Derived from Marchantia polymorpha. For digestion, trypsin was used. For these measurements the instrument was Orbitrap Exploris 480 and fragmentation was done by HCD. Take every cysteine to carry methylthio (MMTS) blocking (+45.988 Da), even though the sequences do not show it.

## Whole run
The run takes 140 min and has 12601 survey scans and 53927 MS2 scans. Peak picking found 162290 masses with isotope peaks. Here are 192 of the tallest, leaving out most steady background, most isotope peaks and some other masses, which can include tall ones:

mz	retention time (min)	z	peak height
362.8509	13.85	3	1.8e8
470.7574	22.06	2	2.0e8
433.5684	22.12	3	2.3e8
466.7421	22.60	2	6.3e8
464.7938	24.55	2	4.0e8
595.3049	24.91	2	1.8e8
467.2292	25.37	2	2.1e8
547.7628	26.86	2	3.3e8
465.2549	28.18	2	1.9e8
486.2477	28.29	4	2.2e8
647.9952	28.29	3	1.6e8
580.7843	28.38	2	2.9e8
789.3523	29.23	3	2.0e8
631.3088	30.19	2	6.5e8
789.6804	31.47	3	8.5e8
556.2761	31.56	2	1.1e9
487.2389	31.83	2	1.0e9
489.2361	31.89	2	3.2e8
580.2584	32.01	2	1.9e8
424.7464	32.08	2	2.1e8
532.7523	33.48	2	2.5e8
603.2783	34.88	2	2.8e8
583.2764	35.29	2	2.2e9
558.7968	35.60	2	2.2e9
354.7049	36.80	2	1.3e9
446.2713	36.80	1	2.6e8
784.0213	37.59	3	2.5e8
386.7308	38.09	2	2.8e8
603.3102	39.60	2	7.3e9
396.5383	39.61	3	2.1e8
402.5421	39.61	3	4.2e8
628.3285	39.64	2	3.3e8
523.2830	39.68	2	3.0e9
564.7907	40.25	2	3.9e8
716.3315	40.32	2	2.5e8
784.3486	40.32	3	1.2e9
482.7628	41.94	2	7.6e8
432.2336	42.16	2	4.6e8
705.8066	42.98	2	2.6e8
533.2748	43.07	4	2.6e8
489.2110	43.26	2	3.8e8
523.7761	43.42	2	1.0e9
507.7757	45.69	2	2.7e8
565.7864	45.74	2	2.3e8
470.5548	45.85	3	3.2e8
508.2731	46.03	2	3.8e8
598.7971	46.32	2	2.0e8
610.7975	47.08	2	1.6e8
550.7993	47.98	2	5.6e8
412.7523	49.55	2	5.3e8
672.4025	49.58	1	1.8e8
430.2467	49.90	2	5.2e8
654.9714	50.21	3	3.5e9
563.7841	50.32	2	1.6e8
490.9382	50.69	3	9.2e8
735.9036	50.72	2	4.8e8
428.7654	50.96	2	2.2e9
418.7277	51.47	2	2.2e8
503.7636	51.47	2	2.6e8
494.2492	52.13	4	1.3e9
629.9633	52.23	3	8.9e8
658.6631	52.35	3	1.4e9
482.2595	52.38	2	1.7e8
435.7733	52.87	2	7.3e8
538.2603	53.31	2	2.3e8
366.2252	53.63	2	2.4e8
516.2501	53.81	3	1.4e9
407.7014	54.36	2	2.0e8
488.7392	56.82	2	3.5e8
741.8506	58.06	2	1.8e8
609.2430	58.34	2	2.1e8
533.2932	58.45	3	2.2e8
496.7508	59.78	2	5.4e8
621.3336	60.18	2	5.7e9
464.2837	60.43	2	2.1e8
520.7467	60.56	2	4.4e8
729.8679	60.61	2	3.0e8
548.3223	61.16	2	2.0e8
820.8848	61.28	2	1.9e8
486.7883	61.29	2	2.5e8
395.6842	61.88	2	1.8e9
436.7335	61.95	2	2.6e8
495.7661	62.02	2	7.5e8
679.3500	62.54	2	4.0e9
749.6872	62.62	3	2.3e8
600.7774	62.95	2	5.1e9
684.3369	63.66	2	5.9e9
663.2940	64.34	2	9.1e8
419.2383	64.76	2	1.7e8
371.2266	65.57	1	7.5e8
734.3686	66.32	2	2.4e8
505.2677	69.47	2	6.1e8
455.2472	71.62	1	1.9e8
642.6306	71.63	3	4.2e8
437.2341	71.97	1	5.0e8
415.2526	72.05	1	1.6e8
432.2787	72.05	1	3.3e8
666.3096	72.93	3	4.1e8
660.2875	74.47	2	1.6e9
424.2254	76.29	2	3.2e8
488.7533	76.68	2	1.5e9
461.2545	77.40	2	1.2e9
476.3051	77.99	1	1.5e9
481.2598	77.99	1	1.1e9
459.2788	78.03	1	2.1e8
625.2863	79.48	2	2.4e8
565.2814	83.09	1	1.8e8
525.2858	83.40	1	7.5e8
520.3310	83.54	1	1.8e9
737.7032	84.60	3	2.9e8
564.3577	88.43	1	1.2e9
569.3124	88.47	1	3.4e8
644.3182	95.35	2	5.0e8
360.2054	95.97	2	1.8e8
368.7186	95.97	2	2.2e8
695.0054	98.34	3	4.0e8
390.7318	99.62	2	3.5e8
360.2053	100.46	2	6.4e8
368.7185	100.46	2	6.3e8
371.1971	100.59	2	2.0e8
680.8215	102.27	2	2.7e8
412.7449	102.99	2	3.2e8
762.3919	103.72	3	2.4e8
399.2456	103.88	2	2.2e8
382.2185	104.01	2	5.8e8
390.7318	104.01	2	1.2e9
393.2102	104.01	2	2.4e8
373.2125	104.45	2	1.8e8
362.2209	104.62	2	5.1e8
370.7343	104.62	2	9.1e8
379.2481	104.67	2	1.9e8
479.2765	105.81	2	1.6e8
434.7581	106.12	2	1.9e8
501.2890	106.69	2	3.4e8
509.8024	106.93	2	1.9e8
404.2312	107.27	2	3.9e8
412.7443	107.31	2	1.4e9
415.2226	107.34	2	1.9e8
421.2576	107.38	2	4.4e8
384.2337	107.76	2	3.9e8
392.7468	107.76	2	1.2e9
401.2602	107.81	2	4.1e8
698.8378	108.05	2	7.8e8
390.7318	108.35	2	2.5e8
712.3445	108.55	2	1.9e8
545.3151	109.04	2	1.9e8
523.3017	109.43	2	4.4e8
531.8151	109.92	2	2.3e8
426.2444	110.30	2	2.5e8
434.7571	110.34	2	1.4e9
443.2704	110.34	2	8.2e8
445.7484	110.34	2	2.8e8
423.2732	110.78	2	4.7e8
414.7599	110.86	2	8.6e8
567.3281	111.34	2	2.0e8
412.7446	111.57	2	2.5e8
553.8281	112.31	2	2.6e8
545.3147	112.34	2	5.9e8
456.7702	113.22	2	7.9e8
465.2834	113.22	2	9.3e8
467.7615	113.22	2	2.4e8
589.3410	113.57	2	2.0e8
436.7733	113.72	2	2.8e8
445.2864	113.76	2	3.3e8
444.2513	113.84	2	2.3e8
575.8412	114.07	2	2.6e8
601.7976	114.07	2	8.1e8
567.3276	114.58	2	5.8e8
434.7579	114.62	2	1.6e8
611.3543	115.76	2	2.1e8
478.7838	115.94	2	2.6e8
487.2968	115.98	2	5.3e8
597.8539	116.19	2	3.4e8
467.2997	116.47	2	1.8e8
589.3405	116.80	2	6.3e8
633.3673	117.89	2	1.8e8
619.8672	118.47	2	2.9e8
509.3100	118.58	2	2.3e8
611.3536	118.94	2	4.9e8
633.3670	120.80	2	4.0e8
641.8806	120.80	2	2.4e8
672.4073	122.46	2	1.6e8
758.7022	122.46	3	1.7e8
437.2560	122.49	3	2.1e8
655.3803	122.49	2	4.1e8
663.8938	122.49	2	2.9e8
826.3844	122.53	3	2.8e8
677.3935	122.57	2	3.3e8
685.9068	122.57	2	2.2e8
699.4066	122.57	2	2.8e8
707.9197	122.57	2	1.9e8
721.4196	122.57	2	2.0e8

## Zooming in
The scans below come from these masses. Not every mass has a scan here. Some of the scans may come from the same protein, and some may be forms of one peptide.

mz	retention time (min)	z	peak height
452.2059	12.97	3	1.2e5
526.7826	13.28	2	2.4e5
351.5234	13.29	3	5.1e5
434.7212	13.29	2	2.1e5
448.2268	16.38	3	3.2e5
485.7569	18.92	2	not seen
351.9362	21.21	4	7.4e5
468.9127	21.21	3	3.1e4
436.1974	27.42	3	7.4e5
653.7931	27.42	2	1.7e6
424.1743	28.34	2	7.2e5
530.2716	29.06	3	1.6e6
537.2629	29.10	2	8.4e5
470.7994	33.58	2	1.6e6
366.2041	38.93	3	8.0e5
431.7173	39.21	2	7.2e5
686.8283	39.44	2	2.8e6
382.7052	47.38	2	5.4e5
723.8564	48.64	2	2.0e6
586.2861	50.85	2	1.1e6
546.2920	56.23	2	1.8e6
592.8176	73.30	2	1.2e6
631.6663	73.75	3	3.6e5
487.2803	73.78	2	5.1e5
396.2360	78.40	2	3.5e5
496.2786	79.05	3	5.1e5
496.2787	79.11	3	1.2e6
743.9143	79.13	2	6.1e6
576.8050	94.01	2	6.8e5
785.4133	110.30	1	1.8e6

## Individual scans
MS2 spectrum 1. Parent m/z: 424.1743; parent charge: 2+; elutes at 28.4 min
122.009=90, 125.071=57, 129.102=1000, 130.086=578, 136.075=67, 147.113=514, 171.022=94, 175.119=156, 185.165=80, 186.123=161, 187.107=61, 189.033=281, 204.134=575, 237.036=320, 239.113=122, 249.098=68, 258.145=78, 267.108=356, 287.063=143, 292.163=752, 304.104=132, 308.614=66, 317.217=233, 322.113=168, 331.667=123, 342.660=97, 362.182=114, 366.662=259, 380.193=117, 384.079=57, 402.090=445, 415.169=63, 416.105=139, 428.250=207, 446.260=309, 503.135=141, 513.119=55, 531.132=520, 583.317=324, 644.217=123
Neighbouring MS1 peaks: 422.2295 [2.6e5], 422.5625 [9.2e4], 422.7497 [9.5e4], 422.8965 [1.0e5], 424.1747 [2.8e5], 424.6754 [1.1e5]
Assignments: 147.113 y1, 204.134 y2, 317.217 y3, 446.260 y4, 583.317 y5, 292.163 y5(2+), 366.662 y6(2+), 402.090 b3, 531.132 b4, 644.217 b5, 129.102 y1-H2O, 130.086 y1-NH3, 186.123 y2-H2O, 187.107 y2-NH3, 428.250 y4-H2O, 384.079 b3-H2O, 513.119 b4-H2O, 237.036 a2, 503.135 a4, 415.169 precursor-H2O(2+), 239.113 internal-HE-CO, 249.098 internal-HE-H2O, 267.108 internal-HE, 287.063 internal-CH, 362.182 internal-HEL-H2O, 380.193 internal-HEL, 416.105 internal-CHE
Rank 1: DCHELGK, probability 99%
Protein: Uncharacterized protein (AXG93_4324s1140, A0A176VZV9)

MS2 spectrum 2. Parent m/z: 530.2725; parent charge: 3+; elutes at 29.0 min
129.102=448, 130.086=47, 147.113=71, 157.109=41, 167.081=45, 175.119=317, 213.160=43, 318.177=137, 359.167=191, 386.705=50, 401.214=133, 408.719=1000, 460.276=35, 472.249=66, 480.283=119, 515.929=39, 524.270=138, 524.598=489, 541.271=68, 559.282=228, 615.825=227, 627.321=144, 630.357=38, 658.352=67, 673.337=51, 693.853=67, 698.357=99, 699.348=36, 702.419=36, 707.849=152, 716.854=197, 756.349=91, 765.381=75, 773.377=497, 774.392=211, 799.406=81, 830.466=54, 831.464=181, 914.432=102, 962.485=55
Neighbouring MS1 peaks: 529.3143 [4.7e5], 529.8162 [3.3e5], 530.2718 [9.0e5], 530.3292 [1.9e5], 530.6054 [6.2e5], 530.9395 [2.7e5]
Assignments: 175.119 y1, 401.214 y3, 408.719 y7(2+), 615.825 y11(2+), 673.337 y12(2+), 716.854 y13(2+), 359.167 b3, 472.249 b4, 559.282 b5, 658.352 b6, 773.377 b7, 707.849 b13(2+), 157.109 y1-H2O, 627.321 y5-NH3, 698.357 y6-NH3, 799.406 y7-NH3, 914.432 y8-NH3, 541.271 b5-H2O, 756.349 b7-NH3, 630.357 a6, 524.270 precursor-H2O(3+), 524.598 precursor-NH3(3+)
Rank 1: RSDISVDTASRPER, probability 99%
Protein: Uncharacterized protein (Mp_4g05140, A0AAF6B6J3)

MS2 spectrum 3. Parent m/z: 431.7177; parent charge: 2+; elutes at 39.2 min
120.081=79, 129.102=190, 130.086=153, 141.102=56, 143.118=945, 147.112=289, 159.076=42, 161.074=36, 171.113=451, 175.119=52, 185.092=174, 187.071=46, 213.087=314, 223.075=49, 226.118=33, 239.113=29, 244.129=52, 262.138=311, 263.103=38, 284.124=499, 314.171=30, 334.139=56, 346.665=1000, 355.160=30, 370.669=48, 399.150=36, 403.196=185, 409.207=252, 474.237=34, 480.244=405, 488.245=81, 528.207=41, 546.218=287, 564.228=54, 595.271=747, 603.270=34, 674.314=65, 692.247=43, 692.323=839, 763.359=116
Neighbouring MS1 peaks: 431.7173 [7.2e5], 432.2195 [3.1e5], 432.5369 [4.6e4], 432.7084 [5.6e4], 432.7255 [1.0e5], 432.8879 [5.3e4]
Assignments: 147.112 y1, 262.138 y2, 409.207 y3, 480.244 y4, 595.271 y5, 692.323 y6, 346.665 y6(2+), 763.359 y7, 171.113 b2, 129.102 y1-H2O, 130.086 y1-NH3, 244.129 y2-H2O, 674.314 y6-H2O, 143.118 a2, 159.076 internal-DA-CO, 185.092 internal-PD-CO, 187.071 internal-DA, 213.087 internal-PD, 263.103 internal-FD, 284.124 internal-APD, 334.139 internal-DAF, 355.160 internal-APDA, 546.218 internal-PDAFD, 120.081 F immonium
Rank 1: VAPDAFDK, probability 99%
Protein: Eukaryotic translation initiation factor 3 subunit F (AXG93_3719s1290, A0A176VM70)

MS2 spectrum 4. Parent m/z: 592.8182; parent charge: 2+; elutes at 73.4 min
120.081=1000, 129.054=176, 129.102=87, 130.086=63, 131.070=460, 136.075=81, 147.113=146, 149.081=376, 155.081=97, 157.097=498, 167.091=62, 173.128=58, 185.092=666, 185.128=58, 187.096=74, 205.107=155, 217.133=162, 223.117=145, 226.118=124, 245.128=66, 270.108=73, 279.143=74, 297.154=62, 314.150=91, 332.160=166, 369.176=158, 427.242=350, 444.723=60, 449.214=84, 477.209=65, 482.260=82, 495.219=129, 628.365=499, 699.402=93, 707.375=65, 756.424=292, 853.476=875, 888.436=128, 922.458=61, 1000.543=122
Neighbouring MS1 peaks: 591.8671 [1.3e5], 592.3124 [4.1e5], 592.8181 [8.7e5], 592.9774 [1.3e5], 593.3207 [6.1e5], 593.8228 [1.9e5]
Assignments: 147.113 y1, 628.365 y6, 699.402 y7, 756.424 y8, 853.476 y9, 427.242 y9(2+), 1000.543 y10, 185.092 b2, 332.160 b3, 129.102 y1-H2O, 130.086 y1-NH3, 314.150 b3-H2O, 157.097 a2, 155.081 internal-PG, 217.133 internal-PF-CO, 226.118 internal-PGA, 245.128 internal-PF, 270.108 internal-PGD, 369.176 internal-PGDV, 482.260 internal-PGDVI, 495.219 internal-PGAPGD, 120.081 F immonium
Rank 1: SPFPGAPGDVIK, probability 99%
Protein: N-acetyltransferase domain-containing protein (AXG93_1952s1120, A0A176WNW5)

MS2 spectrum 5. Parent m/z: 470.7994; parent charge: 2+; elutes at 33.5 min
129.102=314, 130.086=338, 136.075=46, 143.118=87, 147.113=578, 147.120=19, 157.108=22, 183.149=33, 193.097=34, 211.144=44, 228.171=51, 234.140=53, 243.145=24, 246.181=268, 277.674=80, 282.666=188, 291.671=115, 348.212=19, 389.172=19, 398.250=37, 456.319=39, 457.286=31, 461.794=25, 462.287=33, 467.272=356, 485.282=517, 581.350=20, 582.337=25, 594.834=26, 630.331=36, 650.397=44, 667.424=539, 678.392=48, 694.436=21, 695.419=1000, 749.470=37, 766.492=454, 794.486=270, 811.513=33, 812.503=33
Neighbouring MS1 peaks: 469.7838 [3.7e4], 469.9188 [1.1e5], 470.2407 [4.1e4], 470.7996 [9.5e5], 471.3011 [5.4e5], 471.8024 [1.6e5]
Assignments: 147.113 y1, 246.181 y2, 456.319 y4, 398.250 b4, 485.282 b5, 243.145 b5(2+), 582.337 b6, 291.671 b6(2+), 695.419 b7, 348.212 b7(2+), 794.486 b8, 129.102 y1-H2O, 130.086 y1-NH3, 228.171 y2-H2O, 467.272 b5-H2O, 234.140 b5-H2O(2+), 282.666 b6-H2O(2+), 678.392 b7-NH3, 457.286 a5, 667.424 a7, 766.492 a8, 461.794 precursor-H2O(2+), 462.287 precursor-NH3(2+), 183.149 internal-PL-CO, 211.144 internal-PL
Rank 1: RGAISPLVK, probability 99%
Protein: RING-type E3 ubiquitin transferase (AXG93_2318s1000, A0A176VN66)

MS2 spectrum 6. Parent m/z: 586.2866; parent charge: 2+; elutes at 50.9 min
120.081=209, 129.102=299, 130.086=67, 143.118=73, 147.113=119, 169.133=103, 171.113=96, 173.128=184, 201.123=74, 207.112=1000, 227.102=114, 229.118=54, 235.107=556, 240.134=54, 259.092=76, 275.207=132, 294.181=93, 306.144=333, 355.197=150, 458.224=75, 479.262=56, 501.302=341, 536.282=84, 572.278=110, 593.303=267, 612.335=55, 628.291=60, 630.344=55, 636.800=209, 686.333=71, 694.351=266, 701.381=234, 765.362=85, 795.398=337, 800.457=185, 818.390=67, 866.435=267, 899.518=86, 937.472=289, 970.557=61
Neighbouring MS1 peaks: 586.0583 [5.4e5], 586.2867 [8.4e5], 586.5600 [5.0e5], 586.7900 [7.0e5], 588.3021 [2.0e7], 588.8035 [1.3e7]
Assignments: 147.113 y1, 294.181 y2, 479.262 y5, 536.282 y6, 593.303 y7, 694.351 y8, 795.398 y9, 866.435 y10, 937.472 y11, 235.107 b2, 306.144 b3, 129.102 y1-H2O, 130.086 y1-NH3, 207.112 a2, 120.081 F immonium
Rank 1: SFAATTGGGGAFK, probability 90%
Protein: OVATE domain-containing protein (Mp_3g18940, A0AAF6B2D1)

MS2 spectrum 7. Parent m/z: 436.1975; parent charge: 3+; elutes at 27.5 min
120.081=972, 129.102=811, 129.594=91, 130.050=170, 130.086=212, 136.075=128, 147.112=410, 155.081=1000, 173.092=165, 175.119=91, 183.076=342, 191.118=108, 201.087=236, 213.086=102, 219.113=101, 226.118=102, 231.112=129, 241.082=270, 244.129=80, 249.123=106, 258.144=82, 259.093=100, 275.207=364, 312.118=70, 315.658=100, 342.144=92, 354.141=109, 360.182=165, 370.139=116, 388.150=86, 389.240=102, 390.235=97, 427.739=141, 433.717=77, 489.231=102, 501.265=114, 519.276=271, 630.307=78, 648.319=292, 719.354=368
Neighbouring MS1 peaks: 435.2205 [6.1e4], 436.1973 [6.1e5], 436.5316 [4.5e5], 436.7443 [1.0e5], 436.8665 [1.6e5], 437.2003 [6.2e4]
Assignments: 147.112 y1, 275.207 y2, 390.235 y3, 519.276 y4, 648.319 y5, 719.354 y6, 360.182 y6(2+), 433.717 y7(2+), 489.231 y8(2+), 201.087 b2, 129.102 y1-H2O, 130.086 y1-NH3, 129.594 y2-NH3(2+), 501.265 y4-H2O, 630.307 y5-H2O, 315.658 y5-H2O(2+), 183.076 b2-H2O, 312.118 b3-H2O, 173.092 a2, 191.118 internal-FA-CO, 213.086 internal-EE(-h2o)-CO, 219.113 internal-FA, 241.082 internal-EE(-h2o), 244.129 internal-DK, 259.093 internal-EE, 370.139 internal-EE(-h2o)F-H2O, 388.150 internal-EE(-h2o)F, 120.081 F immonium
Rank 1: EAEE(-h2o)FAEEDKK, probability 85%
Protein: Uncharacterized protein (AXG93_4324s1140, A0A176VZV9)

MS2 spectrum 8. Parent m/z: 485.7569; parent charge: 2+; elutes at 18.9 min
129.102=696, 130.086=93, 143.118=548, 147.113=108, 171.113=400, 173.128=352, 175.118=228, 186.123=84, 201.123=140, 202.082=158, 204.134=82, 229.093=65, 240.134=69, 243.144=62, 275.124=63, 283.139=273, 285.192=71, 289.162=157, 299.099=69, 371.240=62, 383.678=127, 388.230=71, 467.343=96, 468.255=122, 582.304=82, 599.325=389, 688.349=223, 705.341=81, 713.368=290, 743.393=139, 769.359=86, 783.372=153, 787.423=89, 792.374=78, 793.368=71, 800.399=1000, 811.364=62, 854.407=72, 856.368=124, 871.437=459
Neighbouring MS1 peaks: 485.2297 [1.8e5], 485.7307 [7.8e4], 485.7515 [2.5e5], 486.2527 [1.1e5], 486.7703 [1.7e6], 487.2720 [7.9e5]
Assignments: 175.118 y1, 289.162 y2, 388.230 y3, 243.144 y4(2+), 599.325 y5, 713.368 y6, 800.399 y7, 871.437 y8, 171.113 b2, 468.255 y4-NH3, 582.304 y5-NH3, 783.372 y7-NH3, 854.407 y8-NH3, 240.134 b3-H2O, 143.118 a2, 202.082 internal-SN, 229.093 internal-NN
Rank 1: VASNNPVNR, probability 99%
Protein: PB1 domain-containing protein (AXG93_2528s2100, A0A176WRB9)

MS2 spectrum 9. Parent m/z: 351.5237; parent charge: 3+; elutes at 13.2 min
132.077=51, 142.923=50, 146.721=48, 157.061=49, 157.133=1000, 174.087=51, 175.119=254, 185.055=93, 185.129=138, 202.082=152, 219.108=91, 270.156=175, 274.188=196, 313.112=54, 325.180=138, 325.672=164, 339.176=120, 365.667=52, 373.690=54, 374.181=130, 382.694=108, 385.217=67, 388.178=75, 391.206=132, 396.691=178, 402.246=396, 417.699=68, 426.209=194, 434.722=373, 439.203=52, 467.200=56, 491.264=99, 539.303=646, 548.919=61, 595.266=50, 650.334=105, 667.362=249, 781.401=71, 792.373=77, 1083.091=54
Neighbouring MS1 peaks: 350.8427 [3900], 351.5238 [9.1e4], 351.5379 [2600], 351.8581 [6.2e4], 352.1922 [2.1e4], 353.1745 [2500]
Assignments: 175.119 y1, 274.188 y2, 402.246 y3, 539.303 y4, 270.156 y4(2+), 667.362 y5, 781.401 y6, 391.206 y6(2+), 434.722 y7(2+), 491.264 y8(2+), 185.129 b2, 385.217 y3-NH3, 650.334 y5-NH3, 325.672 y5-NH3(2+), 382.694 y6-NH3(2+), 426.209 y7-NH3(2+), 157.133 a2, 174.087 internal-SN-CO, 202.082 internal-SN, 467.200 internal-SNQH
Rank 1: ALSNQHQVR, probability 99%
Protein: Uncharacterized protein (AXG93_4324s1140, A0A176VZV9)

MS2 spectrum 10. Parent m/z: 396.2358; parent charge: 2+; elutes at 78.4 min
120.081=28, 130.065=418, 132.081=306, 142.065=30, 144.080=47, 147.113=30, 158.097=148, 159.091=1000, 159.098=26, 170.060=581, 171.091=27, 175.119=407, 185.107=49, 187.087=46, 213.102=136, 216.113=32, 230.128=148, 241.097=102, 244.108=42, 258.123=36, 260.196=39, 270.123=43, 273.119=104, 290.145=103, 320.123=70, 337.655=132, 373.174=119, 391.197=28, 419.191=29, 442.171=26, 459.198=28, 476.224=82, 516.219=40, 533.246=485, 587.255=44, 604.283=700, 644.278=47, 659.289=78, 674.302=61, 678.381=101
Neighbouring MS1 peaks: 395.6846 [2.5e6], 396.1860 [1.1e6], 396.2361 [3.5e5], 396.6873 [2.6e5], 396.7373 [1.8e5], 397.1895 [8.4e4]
Assignments: 147.113 y1, 260.196 y2, 678.381 y6, 120.081 F immonium
Rank 1: IGFDVLK, probability 90%
Protein: Eukaryotic translation initiation factor 3 subunit F (AXG93_3719s1290, A0A176VM70)

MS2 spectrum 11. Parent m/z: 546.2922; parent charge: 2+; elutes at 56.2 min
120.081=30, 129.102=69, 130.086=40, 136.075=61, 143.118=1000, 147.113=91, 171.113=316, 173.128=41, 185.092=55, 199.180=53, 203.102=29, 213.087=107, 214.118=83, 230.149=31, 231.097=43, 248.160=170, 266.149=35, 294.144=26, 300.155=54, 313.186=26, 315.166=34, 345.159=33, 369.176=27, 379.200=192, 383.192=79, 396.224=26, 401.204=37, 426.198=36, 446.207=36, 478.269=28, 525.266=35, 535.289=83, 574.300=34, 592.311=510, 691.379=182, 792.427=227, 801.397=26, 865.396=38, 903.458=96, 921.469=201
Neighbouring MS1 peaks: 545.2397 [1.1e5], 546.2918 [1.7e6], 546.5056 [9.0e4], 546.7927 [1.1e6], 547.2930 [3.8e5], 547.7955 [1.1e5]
Assignments: 147.113 y1, 248.160 y2, 379.200 y3, 478.269 y4, 535.289 y5, 592.311 y6, 691.379 y7, 792.427 y8, 921.469 y9, 171.113 b2, 300.155 b3, 401.204 b4, 129.102 y1-H2O, 130.086 y1-NH3, 230.149 y2-H2O, 574.300 y6-H2O, 903.458 y9-H2O, 383.192 b4-H2O, 143.118 a2, 203.102 internal-ET-CO, 213.087 internal-ET-H2O, 214.118 internal-VGG, 231.097 internal-ET, 313.186 internal-VGGV, 315.166 internal-TVGG, 345.159 internal-GGVM
Rank 1: GIETVGGVMTK, probability 99%
Protein: Uncharacterized protein (AXG93_4324s1140, A0A176VZV9)

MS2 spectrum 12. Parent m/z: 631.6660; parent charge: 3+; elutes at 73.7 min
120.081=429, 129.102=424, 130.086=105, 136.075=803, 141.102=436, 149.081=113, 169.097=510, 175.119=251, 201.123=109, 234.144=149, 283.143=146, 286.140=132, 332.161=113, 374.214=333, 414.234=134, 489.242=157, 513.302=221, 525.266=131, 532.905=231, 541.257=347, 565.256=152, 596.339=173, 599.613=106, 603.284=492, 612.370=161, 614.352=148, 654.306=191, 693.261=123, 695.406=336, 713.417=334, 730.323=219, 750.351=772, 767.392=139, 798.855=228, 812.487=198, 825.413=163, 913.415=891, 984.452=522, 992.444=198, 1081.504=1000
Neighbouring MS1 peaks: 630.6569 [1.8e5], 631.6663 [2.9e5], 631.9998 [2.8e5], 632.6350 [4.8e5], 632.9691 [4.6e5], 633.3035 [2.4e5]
Assignments: 175.119 y1, 374.214 y3, 489.242 y4, 603.284 y5, 750.351 y6, 913.415 y7, 984.452 y8, 1081.504 y9, 541.257 y9(2+), 414.234 b4, 513.302 b5, 612.370 b6, 713.417 b7, 812.487 b8, 767.392 y14-NH3(2+), 695.406 b7-H2O, 141.102 internal-PA-CO, 169.097 internal-PA, 201.123 internal-VT, 286.140 internal-DAV, 332.161 internal-PAY, 120.081 F immonium, 136.075 Y immonium
Rank 1: VKDAVVTVPAYFNDAQR, probability 99%
Protein: Uncharacterized protein (AXG93_4324s1140, A0A176VZV9)

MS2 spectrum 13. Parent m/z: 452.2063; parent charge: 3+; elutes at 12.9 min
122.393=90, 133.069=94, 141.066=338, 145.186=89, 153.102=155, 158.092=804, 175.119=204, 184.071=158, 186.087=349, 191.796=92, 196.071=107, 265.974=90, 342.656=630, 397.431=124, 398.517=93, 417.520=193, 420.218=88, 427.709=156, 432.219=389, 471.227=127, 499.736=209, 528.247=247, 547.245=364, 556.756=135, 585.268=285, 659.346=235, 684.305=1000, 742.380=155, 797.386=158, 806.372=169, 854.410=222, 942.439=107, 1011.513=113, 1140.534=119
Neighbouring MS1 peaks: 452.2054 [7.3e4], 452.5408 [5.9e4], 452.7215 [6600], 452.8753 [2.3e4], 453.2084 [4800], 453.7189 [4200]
Assignments: 175.119 y1, 432.219 y3, 547.245 y4, 684.305 y5, 342.656 y5(2+), 797.386 y6, 854.410 y7, 427.709 y7(2+), 471.227 y8(2+), 499.736 y9(2+), 528.247 y10(2+), 556.756 y11(2+), 585.268 y12(2+), 186.087 b2, 158.092 a2
Rank 1: NAGGGGSGIHDQER, probability 99%
Protein: Uncharacterized protein (AXG93_4225s1280, A0A176WSL7)

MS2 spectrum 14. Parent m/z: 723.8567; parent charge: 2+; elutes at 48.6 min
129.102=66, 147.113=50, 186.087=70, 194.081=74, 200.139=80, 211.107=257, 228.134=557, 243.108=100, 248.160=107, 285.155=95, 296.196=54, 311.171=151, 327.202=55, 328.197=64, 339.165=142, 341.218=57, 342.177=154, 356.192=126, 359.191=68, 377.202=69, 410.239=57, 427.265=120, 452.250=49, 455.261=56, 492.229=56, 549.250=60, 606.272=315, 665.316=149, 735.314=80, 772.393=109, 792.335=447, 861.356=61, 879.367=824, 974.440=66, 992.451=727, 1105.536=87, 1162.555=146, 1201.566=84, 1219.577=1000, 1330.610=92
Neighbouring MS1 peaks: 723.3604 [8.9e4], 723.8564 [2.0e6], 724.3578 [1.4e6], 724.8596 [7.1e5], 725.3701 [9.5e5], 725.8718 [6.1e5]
Assignments: 147.113 y1, 248.160 y2, 377.202 y3, 492.229 y4, 549.250 y5, 606.272 y6, 735.314 y7, 792.335 y8, 879.367 y9, 992.451 y10, 1105.536 y11, 1162.555 y12, 1219.577 y13, 228.134 b2, 285.155 b3, 342.177 b4, 455.261 b5, 129.102 y1-H2O, 359.191 y3-H2O, 861.356 y9-H2O, 974.440 y10-H2O, 1201.566 y13-H2O, 1330.610 y14-NH3, 665.316 y14-H2O(2+), 211.107 b2-NH3, 200.139 a2, 427.265 a5, 186.087 internal-QG, 243.108 internal-QGG, 341.218 internal-GGIL, 356.192 internal-QGGI
Rank 1: VQGGILSGEGGDETK, probability 99%
Protein: Uncharacterized protein (AXG93_4324s1140, A0A176VZV9)

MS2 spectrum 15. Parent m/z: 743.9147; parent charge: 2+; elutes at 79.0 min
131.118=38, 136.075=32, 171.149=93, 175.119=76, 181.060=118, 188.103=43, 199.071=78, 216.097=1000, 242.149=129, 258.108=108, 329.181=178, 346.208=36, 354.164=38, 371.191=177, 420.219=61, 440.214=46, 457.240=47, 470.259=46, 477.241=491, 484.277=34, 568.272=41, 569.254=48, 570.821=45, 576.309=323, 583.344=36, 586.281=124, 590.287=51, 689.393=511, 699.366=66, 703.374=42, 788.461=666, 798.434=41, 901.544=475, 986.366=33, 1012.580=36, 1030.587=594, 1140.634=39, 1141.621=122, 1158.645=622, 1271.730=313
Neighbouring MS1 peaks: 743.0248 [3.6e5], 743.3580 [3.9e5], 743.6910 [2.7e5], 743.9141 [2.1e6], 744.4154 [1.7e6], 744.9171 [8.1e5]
Assignments: 175.119 y1, 420.219 y4, 477.241 y5, 576.309 y6, 689.393 y7, 788.461 y8, 901.544 y9, 1030.587 y10, 1158.645 y11, 1271.730 y12, 216.097 b2, 329.181 b3, 457.240 b4, 586.281 b5, 699.366 b6, 798.434 b7, 1012.580 y10-H2O, 1140.634 y11-H2O, 1141.621 y11-NH3, 570.821 y11-H2O(2+), 199.071 b2-NH3, 440.214 b4-NH3, 568.272 b5-H2O, 569.254 b5-NH3, 188.103 a2, 242.149 internal-QI, 258.108 internal-QE, 371.191 internal-IQE, 470.259 internal-QEIV, 484.277 internal-IQEI
Rank 1: SQIQEIVLVGGSTR, probability 99%
Protein: Uncharacterized protein (AXG93_4324s1140, A0A176VZV9)

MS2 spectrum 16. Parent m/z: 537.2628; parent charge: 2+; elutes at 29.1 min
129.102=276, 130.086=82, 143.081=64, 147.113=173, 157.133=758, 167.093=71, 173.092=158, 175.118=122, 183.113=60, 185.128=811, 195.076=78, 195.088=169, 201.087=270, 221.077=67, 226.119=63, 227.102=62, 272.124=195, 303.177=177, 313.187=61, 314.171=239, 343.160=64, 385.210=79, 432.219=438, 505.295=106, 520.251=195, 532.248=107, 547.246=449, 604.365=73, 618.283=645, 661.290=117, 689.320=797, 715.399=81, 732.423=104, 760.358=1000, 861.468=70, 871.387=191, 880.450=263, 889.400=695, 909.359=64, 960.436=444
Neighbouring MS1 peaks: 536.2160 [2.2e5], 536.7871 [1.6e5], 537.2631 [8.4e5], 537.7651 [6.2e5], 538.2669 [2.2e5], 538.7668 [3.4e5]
Assignments: 175.118 y1, 303.177 y3, 432.219 y4, 547.246 y5, 618.283 y6, 689.320 y7, 760.358 y8, 889.400 y9, 960.436 y10, 185.128 b2, 314.171 b3, 385.210 b4, 871.387 y9-H2O, 157.133 a2, 143.081 internal-AA, 173.092 internal-AE-CO, 201.087 internal-AE, 272.124 internal-AEA, 343.160 internal-AEAA
Rank 1: LAEAAADEAGR, probability 99%
Protein: PB1 domain-containing protein (AXG93_2528s2100, A0A176WRB9)
Another precursor seems to contribute: NPEQVSATVK (2+, m/z 536.78): 147.113 y1, 505.295 y5, 604.365 y6, 732.423 y7, 861.468 y8

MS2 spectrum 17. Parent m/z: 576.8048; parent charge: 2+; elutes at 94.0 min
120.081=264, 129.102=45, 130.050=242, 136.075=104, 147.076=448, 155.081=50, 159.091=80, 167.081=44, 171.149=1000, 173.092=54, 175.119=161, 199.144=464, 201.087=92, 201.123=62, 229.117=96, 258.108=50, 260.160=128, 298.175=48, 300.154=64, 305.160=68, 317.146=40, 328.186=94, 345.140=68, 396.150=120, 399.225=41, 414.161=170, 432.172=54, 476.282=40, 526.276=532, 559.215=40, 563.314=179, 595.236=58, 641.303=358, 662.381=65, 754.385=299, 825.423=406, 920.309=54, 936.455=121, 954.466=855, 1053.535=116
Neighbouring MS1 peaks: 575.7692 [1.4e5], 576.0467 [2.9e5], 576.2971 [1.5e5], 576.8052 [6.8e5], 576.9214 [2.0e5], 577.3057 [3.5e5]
Assignments: 175.119 y1, 526.276 y4, 641.303 y5, 754.385 y6, 825.423 y7, 954.466 y8, 1053.535 y9, 199.144 b2, 328.186 b3, 399.225 b4, 305.160 y2-NH3, 936.455 y8-H2O, 171.149 a2, 173.092 internal-EA-CO, 201.087 internal-EA, 201.123 internal-VE-CO, 229.117 internal-VE, 300.154 internal-VEA, 120.081 F immonium
Rank 1: VVEAIDGFFR, probability 99%
Protein: AB hydrolase-1 domain-containing protein (MARPO_0030s0015, A0A2R6X835)

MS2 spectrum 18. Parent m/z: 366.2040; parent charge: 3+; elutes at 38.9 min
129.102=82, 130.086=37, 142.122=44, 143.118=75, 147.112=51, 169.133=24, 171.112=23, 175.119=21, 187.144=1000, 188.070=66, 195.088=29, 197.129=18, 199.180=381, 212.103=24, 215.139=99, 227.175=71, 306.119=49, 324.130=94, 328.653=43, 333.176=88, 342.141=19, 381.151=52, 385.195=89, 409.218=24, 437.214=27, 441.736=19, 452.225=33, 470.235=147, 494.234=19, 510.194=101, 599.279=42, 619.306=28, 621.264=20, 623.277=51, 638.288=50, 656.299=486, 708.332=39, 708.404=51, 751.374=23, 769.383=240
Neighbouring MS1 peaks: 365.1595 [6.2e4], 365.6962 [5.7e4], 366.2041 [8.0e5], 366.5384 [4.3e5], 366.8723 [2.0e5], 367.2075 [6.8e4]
Assignments: 147.112 y1, 333.176 y3, 470.235 y4, 599.279 y5, 656.299 y6, 328.653 y6(2+), 769.383 y7, 385.195 y7(2+), 441.736 y8(2+), 215.139 b2, 129.102 y1-H2O, 130.086 y1-NH3, 452.225 y4-H2O, 638.288 y6-H2O, 751.374 y7-H2O, 197.129 b2-H2O, 187.144 a2, 143.118 internal-LG-CO, 171.112 internal-LG, 195.088 internal-HG, 199.180 internal-LL-CO, 227.175 internal-LL, 306.119 internal-GEH-H2O, 324.130 internal-GEH, 381.151 internal-GEHG, 437.214 internal-LGEH
Rank 1: TLLLGEHGEK, probability 99%
Protein: RING-type E3 ubiquitin transferase (AXG93_2318s1000, A0A176VN66)

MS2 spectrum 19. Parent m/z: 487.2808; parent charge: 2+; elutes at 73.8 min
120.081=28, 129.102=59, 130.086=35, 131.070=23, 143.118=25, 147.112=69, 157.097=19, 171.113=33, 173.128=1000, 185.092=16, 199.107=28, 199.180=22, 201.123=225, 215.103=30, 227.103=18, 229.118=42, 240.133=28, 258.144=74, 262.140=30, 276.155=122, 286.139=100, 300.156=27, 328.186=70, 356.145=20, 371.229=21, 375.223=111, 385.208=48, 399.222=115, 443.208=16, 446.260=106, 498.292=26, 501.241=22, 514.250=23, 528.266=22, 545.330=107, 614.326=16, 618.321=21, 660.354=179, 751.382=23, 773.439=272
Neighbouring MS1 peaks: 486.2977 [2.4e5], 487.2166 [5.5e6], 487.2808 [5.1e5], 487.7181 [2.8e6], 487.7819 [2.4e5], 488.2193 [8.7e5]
Assignments: 147.112 y1, 276.155 y2, 375.223 y3, 446.260 y4, 545.330 y5, 660.354 y6, 773.439 y7, 201.123 b2, 129.102 y1-H2O, 130.086 y1-NH3, 258.144 y2-H2O, 173.128 a2, 143.118 internal-VA-CO, 171.113 internal-VA, 215.103 internal-DV, 229.118 internal-LD, 286.139 internal-DVA, 300.156 internal-AVE, 328.186 internal-LDV, 385.208 internal-DVAV, 399.222 internal-LDVA
Rank 1: SLLDVAVEK, probability 99%
Protein: PB1 domain-containing protein (AXG93_2528s2100, A0A176WRB9)

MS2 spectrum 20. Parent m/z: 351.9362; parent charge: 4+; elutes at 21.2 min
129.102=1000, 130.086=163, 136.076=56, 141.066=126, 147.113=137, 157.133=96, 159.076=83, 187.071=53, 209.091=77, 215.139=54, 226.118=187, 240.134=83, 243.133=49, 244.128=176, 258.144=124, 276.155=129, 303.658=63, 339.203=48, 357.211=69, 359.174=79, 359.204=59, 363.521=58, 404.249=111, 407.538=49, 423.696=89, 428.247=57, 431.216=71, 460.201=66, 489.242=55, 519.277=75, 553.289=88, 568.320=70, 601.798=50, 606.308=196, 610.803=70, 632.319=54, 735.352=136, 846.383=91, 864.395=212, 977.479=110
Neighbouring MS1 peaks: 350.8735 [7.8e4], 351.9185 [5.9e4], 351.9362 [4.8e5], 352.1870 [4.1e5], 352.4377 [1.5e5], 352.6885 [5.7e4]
Assignments: 147.113 y1, 276.155 y2, 404.249 y3, 519.277 y4, 606.308 y5, 303.658 y5(2+), 735.352 y6, 864.395 y7, 977.479 y8, 489.242 y8(2+), 553.289 y9(2+), 610.803 y10(2+), 407.538 y10(3+), 431.216 y11(3+), 428.247 b4, 129.102 y1-H2O, 130.086 y1-NH3, 258.144 y2-H2O, 359.174 y6-H2O(2+), 846.383 y7-H2O, 423.696 y7-H2O(2+), 601.798 y10-H2O(2+), 157.133 a2, 159.076 internal-AD-CO, 187.071 internal-AD, 215.139 internal-IE-CO, 243.133 internal-IE, 244.128 internal-DK, 357.211 internal-DKI, 460.201 internal-ESDK
Rank 1: LADKIEESDKEK, probability 99%
Protein: Uncharacterized protein (AXG93_4324s1140, A0A176VZV9)

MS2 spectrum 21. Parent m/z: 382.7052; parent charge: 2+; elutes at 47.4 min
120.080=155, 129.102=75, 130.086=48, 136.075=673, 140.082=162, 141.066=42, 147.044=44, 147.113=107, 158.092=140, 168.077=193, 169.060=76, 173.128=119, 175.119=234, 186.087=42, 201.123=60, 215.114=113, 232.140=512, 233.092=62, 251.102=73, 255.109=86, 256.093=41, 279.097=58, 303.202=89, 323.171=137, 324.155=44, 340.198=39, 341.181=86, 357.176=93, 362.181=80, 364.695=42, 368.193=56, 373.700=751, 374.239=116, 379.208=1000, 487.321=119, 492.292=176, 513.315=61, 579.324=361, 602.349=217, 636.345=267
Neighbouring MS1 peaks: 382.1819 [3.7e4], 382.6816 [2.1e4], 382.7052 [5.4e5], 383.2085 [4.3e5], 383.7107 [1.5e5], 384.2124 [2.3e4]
Assignments: 175.119 y1, 232.140 y2, 379.208 y3, 492.292 y4, 579.324 y5, 636.345 y6, 186.087 b2, 215.114 y2-NH3, 362.181 y3-NH3, 168.077 b2-H2O, 169.060 b2-NH3, 255.109 b3-H2O, 256.093 b3-NH3, 368.193 b4-H2O, 158.092 a2, 373.700 precursor-H2O(2+), 173.128 internal-SL-CO, 201.123 internal-SL, 120.080 F immonium
Rank 1: QGSLFGR, probability 99%
Protein: Uncharacterized protein (Mp_4g05140, A0AAF6B6J3)

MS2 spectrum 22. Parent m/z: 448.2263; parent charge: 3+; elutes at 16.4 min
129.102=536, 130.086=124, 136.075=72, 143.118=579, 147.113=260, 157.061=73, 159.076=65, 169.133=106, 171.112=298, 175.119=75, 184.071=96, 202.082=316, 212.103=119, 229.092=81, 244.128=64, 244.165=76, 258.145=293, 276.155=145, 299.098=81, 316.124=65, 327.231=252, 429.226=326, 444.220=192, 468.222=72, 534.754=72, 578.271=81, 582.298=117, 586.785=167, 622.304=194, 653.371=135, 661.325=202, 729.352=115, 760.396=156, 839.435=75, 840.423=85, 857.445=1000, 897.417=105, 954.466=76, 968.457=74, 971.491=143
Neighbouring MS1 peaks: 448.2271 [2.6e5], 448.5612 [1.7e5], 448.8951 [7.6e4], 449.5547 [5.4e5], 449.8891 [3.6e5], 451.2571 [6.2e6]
Relative to scan 8, the neutral mass is about 372.16 Da heavier. Recurring here: that scan's b2. Moved by the same mass, divided by the ion's charge: that scan's y2 to 661.325 (y5 here), y3 to 760.396 (y6 here), y4(2+) to 429.226 (y7(2+) here), y5 to 971.491 (y8 here).
Assignments: 147.113 y1, 276.155 y2, 661.325 y5, 760.396 y6, 857.445 y7, 429.226 y7(2+), 971.491 y8, 586.785 y10(2+), 622.304 y11(2+), 171.112 b2, 258.145 b3, 129.102 y1-H2O, 130.086 y1-NH3, 839.435 y7-H2O, 840.423 y7-NH3, 954.466 y8-NH3, 534.754 y9-NH3(2+), 578.271 y10-NH3(2+), 468.222 b5-H2O, 143.118 a2, 159.076 internal-AS, 184.071 internal-SN-H2O, 202.082 internal-SN, 212.103 internal-NP, 229.092 internal-NN, 316.124 internal-SNN, 582.298 internal-PVNRD
Rank 1: VASNNPVNRDEK, probability 99%
Protein: PB1 domain-containing protein (AXG93_2528s2100, A0A176WRB9)

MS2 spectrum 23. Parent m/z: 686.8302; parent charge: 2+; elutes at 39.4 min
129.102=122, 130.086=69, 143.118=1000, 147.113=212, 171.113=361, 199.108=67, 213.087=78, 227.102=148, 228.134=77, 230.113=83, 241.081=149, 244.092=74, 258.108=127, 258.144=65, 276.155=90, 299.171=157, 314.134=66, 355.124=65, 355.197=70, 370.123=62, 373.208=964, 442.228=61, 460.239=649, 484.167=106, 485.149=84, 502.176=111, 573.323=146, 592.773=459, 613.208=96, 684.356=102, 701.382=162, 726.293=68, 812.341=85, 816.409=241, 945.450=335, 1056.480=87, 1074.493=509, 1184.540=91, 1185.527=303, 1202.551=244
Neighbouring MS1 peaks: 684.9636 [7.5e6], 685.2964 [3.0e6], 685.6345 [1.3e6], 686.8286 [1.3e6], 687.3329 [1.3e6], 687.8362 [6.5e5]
Assignments: 147.113 y1, 276.155 y2, 373.208 y3, 460.239 y4, 573.323 y5, 701.382 y6, 816.409 y7, 945.450 y8, 1074.493 y9, 1202.551 y10, 171.113 b2, 299.171 b3, 129.102 y1-H2O, 130.086 y1-NH3, 258.144 y2-H2O, 355.197 y3-H2O, 442.228 y4-H2O, 684.356 y6-NH3, 1056.480 y9-H2O, 1184.540 y10-H2O, 1185.527 y10-NH3, 592.773 y10-H2O(2+), 143.118 a2, 199.108 internal-PE-CO, 227.102 internal-PE, 228.134 internal-VQ, 230.113 internal-QE-CO, 244.092 internal-DQ, 258.108 internal-QE, 314.134 internal-SPE, 502.176 internal-QEED
Rank 1: AVQEEDQLSPEK, probability 99%
Protein: MPN domain-containing protein (AXG93_4142s1060, A0A176WMZ9)

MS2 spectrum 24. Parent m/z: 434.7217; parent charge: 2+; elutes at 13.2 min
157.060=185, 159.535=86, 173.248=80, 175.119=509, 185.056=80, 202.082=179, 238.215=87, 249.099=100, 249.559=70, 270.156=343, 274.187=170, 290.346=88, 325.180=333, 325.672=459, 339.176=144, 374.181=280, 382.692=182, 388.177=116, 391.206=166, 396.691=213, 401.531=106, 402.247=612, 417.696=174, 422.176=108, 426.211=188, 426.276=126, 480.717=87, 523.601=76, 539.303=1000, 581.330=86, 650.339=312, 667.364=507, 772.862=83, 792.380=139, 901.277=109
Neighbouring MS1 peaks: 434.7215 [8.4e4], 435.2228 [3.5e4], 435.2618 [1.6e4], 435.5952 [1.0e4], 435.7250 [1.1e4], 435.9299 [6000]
Relative to scan 9, this peptide measures about 184.12 Da lighter. The two peak together, so the shorter may have broken off the longer in the ion source. The peaks in common include that scan's y1, y2, y3, y4, y4(2+), y5 and y6(2+).
Assignments: 175.119 y1, 274.187 y2, 402.247 y3, 539.303 y4, 270.156 y4(2+), 667.364 y5, 391.206 y6(2+), 202.082 b2, 650.339 y5-NH3, 325.672 y5-NH3(2+), 382.692 y6-NH3(2+), 185.056 b2-NH3, 426.211 precursor-NH3(2+)
Rank 1: SNQHQVR, probability 99%
Protein: Uncharacterized protein (AXG93_4324s1140, A0A176VZV9)

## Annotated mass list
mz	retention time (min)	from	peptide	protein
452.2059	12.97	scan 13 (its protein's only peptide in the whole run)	NAGGGGSGIHDQER	Uncharacterized protein (A0A176WSL7) (rests on one peptide)
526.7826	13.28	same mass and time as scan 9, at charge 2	ALSNQHQVR	Uncharacterized protein (A0A176VZV9)
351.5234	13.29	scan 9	ALSNQHQVR	Uncharacterized protein (A0A176VZV9)
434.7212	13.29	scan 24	SNQHQVR	Uncharacterized protein (A0A176VZV9)
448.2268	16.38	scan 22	VASNNPVNRDEK	PB1 domain-containing protein (A0A176WRB9)
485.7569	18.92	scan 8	VASNNPVNR	PB1 domain-containing protein (A0A176WRB9)
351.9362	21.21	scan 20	LADKIEESDKEK	Uncharacterized protein (A0A176VZV9)
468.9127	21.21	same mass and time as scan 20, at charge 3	LADKIEESDKEK	Uncharacterized protein (A0A176VZV9)
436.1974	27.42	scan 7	EAEE(-h2o)FAEEDKK	Uncharacterized protein (A0A176VZV9)
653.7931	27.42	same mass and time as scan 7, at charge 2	EAEE(-h2o)FAEEDKK	Uncharacterized protein (A0A176VZV9)
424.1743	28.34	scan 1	DCHELGK	Uncharacterized protein (A0A176VZV9)
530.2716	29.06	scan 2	RSDISVDTASRPER	Uncharacterized protein (A0AAF6B6J3)
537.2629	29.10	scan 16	LAEAAADEAGR	PB1 domain-containing protein (A0A176WRB9)
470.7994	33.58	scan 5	RGAISPLVK	RING-type E3 ubiquitin transferase (A0A176VN66)
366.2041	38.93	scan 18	TLLLGEHGEK	RING-type E3 ubiquitin transferase (A0A176VN66)
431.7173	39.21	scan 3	VAPDAFDK	Eukaryotic translation initiation factor 3 subunit F (A0A176VM70)
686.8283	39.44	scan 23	AVQEEDQLSPEK	MPN domain-containing protein (A0A176WMZ9)
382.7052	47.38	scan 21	QGSLFGR	Uncharacterized protein (A0AAF6B6J3)
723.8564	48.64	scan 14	VQGGILSGEGGDETK	Uncharacterized protein (A0A176VZV9)
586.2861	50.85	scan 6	SFAATTGGGGAFK	OVATE domain-containing protein (A0AAF6B2D1)
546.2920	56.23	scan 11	GIETVGGVMTK	Uncharacterized protein (A0A176VZV9)
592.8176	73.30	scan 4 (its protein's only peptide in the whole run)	SPFPGAPGDVIK	N-acetyltransferase domain-containing protein (A0A176WNW5) (rests on one peptide)
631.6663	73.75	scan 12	VKDAVVTVPAYFNDAQR	Uncharacterized protein (A0A176VZV9)
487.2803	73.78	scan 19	SLLDVAVEK	PB1 domain-containing protein (A0A176WRB9)
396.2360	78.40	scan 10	IGFDVLK	Eukaryotic translation initiation factor 3 subunit F (A0A176VM70)
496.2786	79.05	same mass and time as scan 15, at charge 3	SQIQEIVLVGGSTR	Uncharacterized protein (A0A176VZV9)
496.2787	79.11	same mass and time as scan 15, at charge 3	SQIQEIVLVGGSTR	Uncharacterized protein (A0A176VZV9)
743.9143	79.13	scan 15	SQIQEIVLVGGSTR	Uncharacterized protein (A0A176VZV9)
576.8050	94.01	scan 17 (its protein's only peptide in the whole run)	VVEAIDGFFR	AB hydrolase-1 domain-containing protein (A0A2R6X835) (rests on one peptide)
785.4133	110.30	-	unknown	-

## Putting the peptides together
- Scans 1, 7, 9, 11, 12, 14, 15, 20 and 24: 9 peptides of Uncharacterized protein (AXG93_4324s1140, A0A176VZV9). These scans cover residues 166-182, 299-307, 355-368, 401-415, 428-438, 478-484, 547-557 and 585-596 of its 659 residues.
- Scans 2 and 21: 2 peptides of Uncharacterized protein (Mp_4g05140, A0AAF6B6J3). These scans cover residues 6-12 and 19-32 of its 1420 residues.
- Scans 3 and 10: 2 peptides of Eukaryotic translation initiation factor 3 subunit F (AXG93_3719s1290, A0A176VM70). These scans cover residues 176-182 and 242-249 of its 285 residues.
- Scans 5 and 18: 2 peptides of RING-type E3 ubiquitin transferase (AXG93_2318s1000, A0A176VN66). These scans cover residues 540-548 and 919-928 of its 1014 residues.
- Scans 8, 16, 19 and 22: 4 peptides of PB1 domain-containing protein (AXG93_2528s2100, A0A176WRB9). These scans cover residues 316-327, 405-415 and 779-787 of its 965 residues.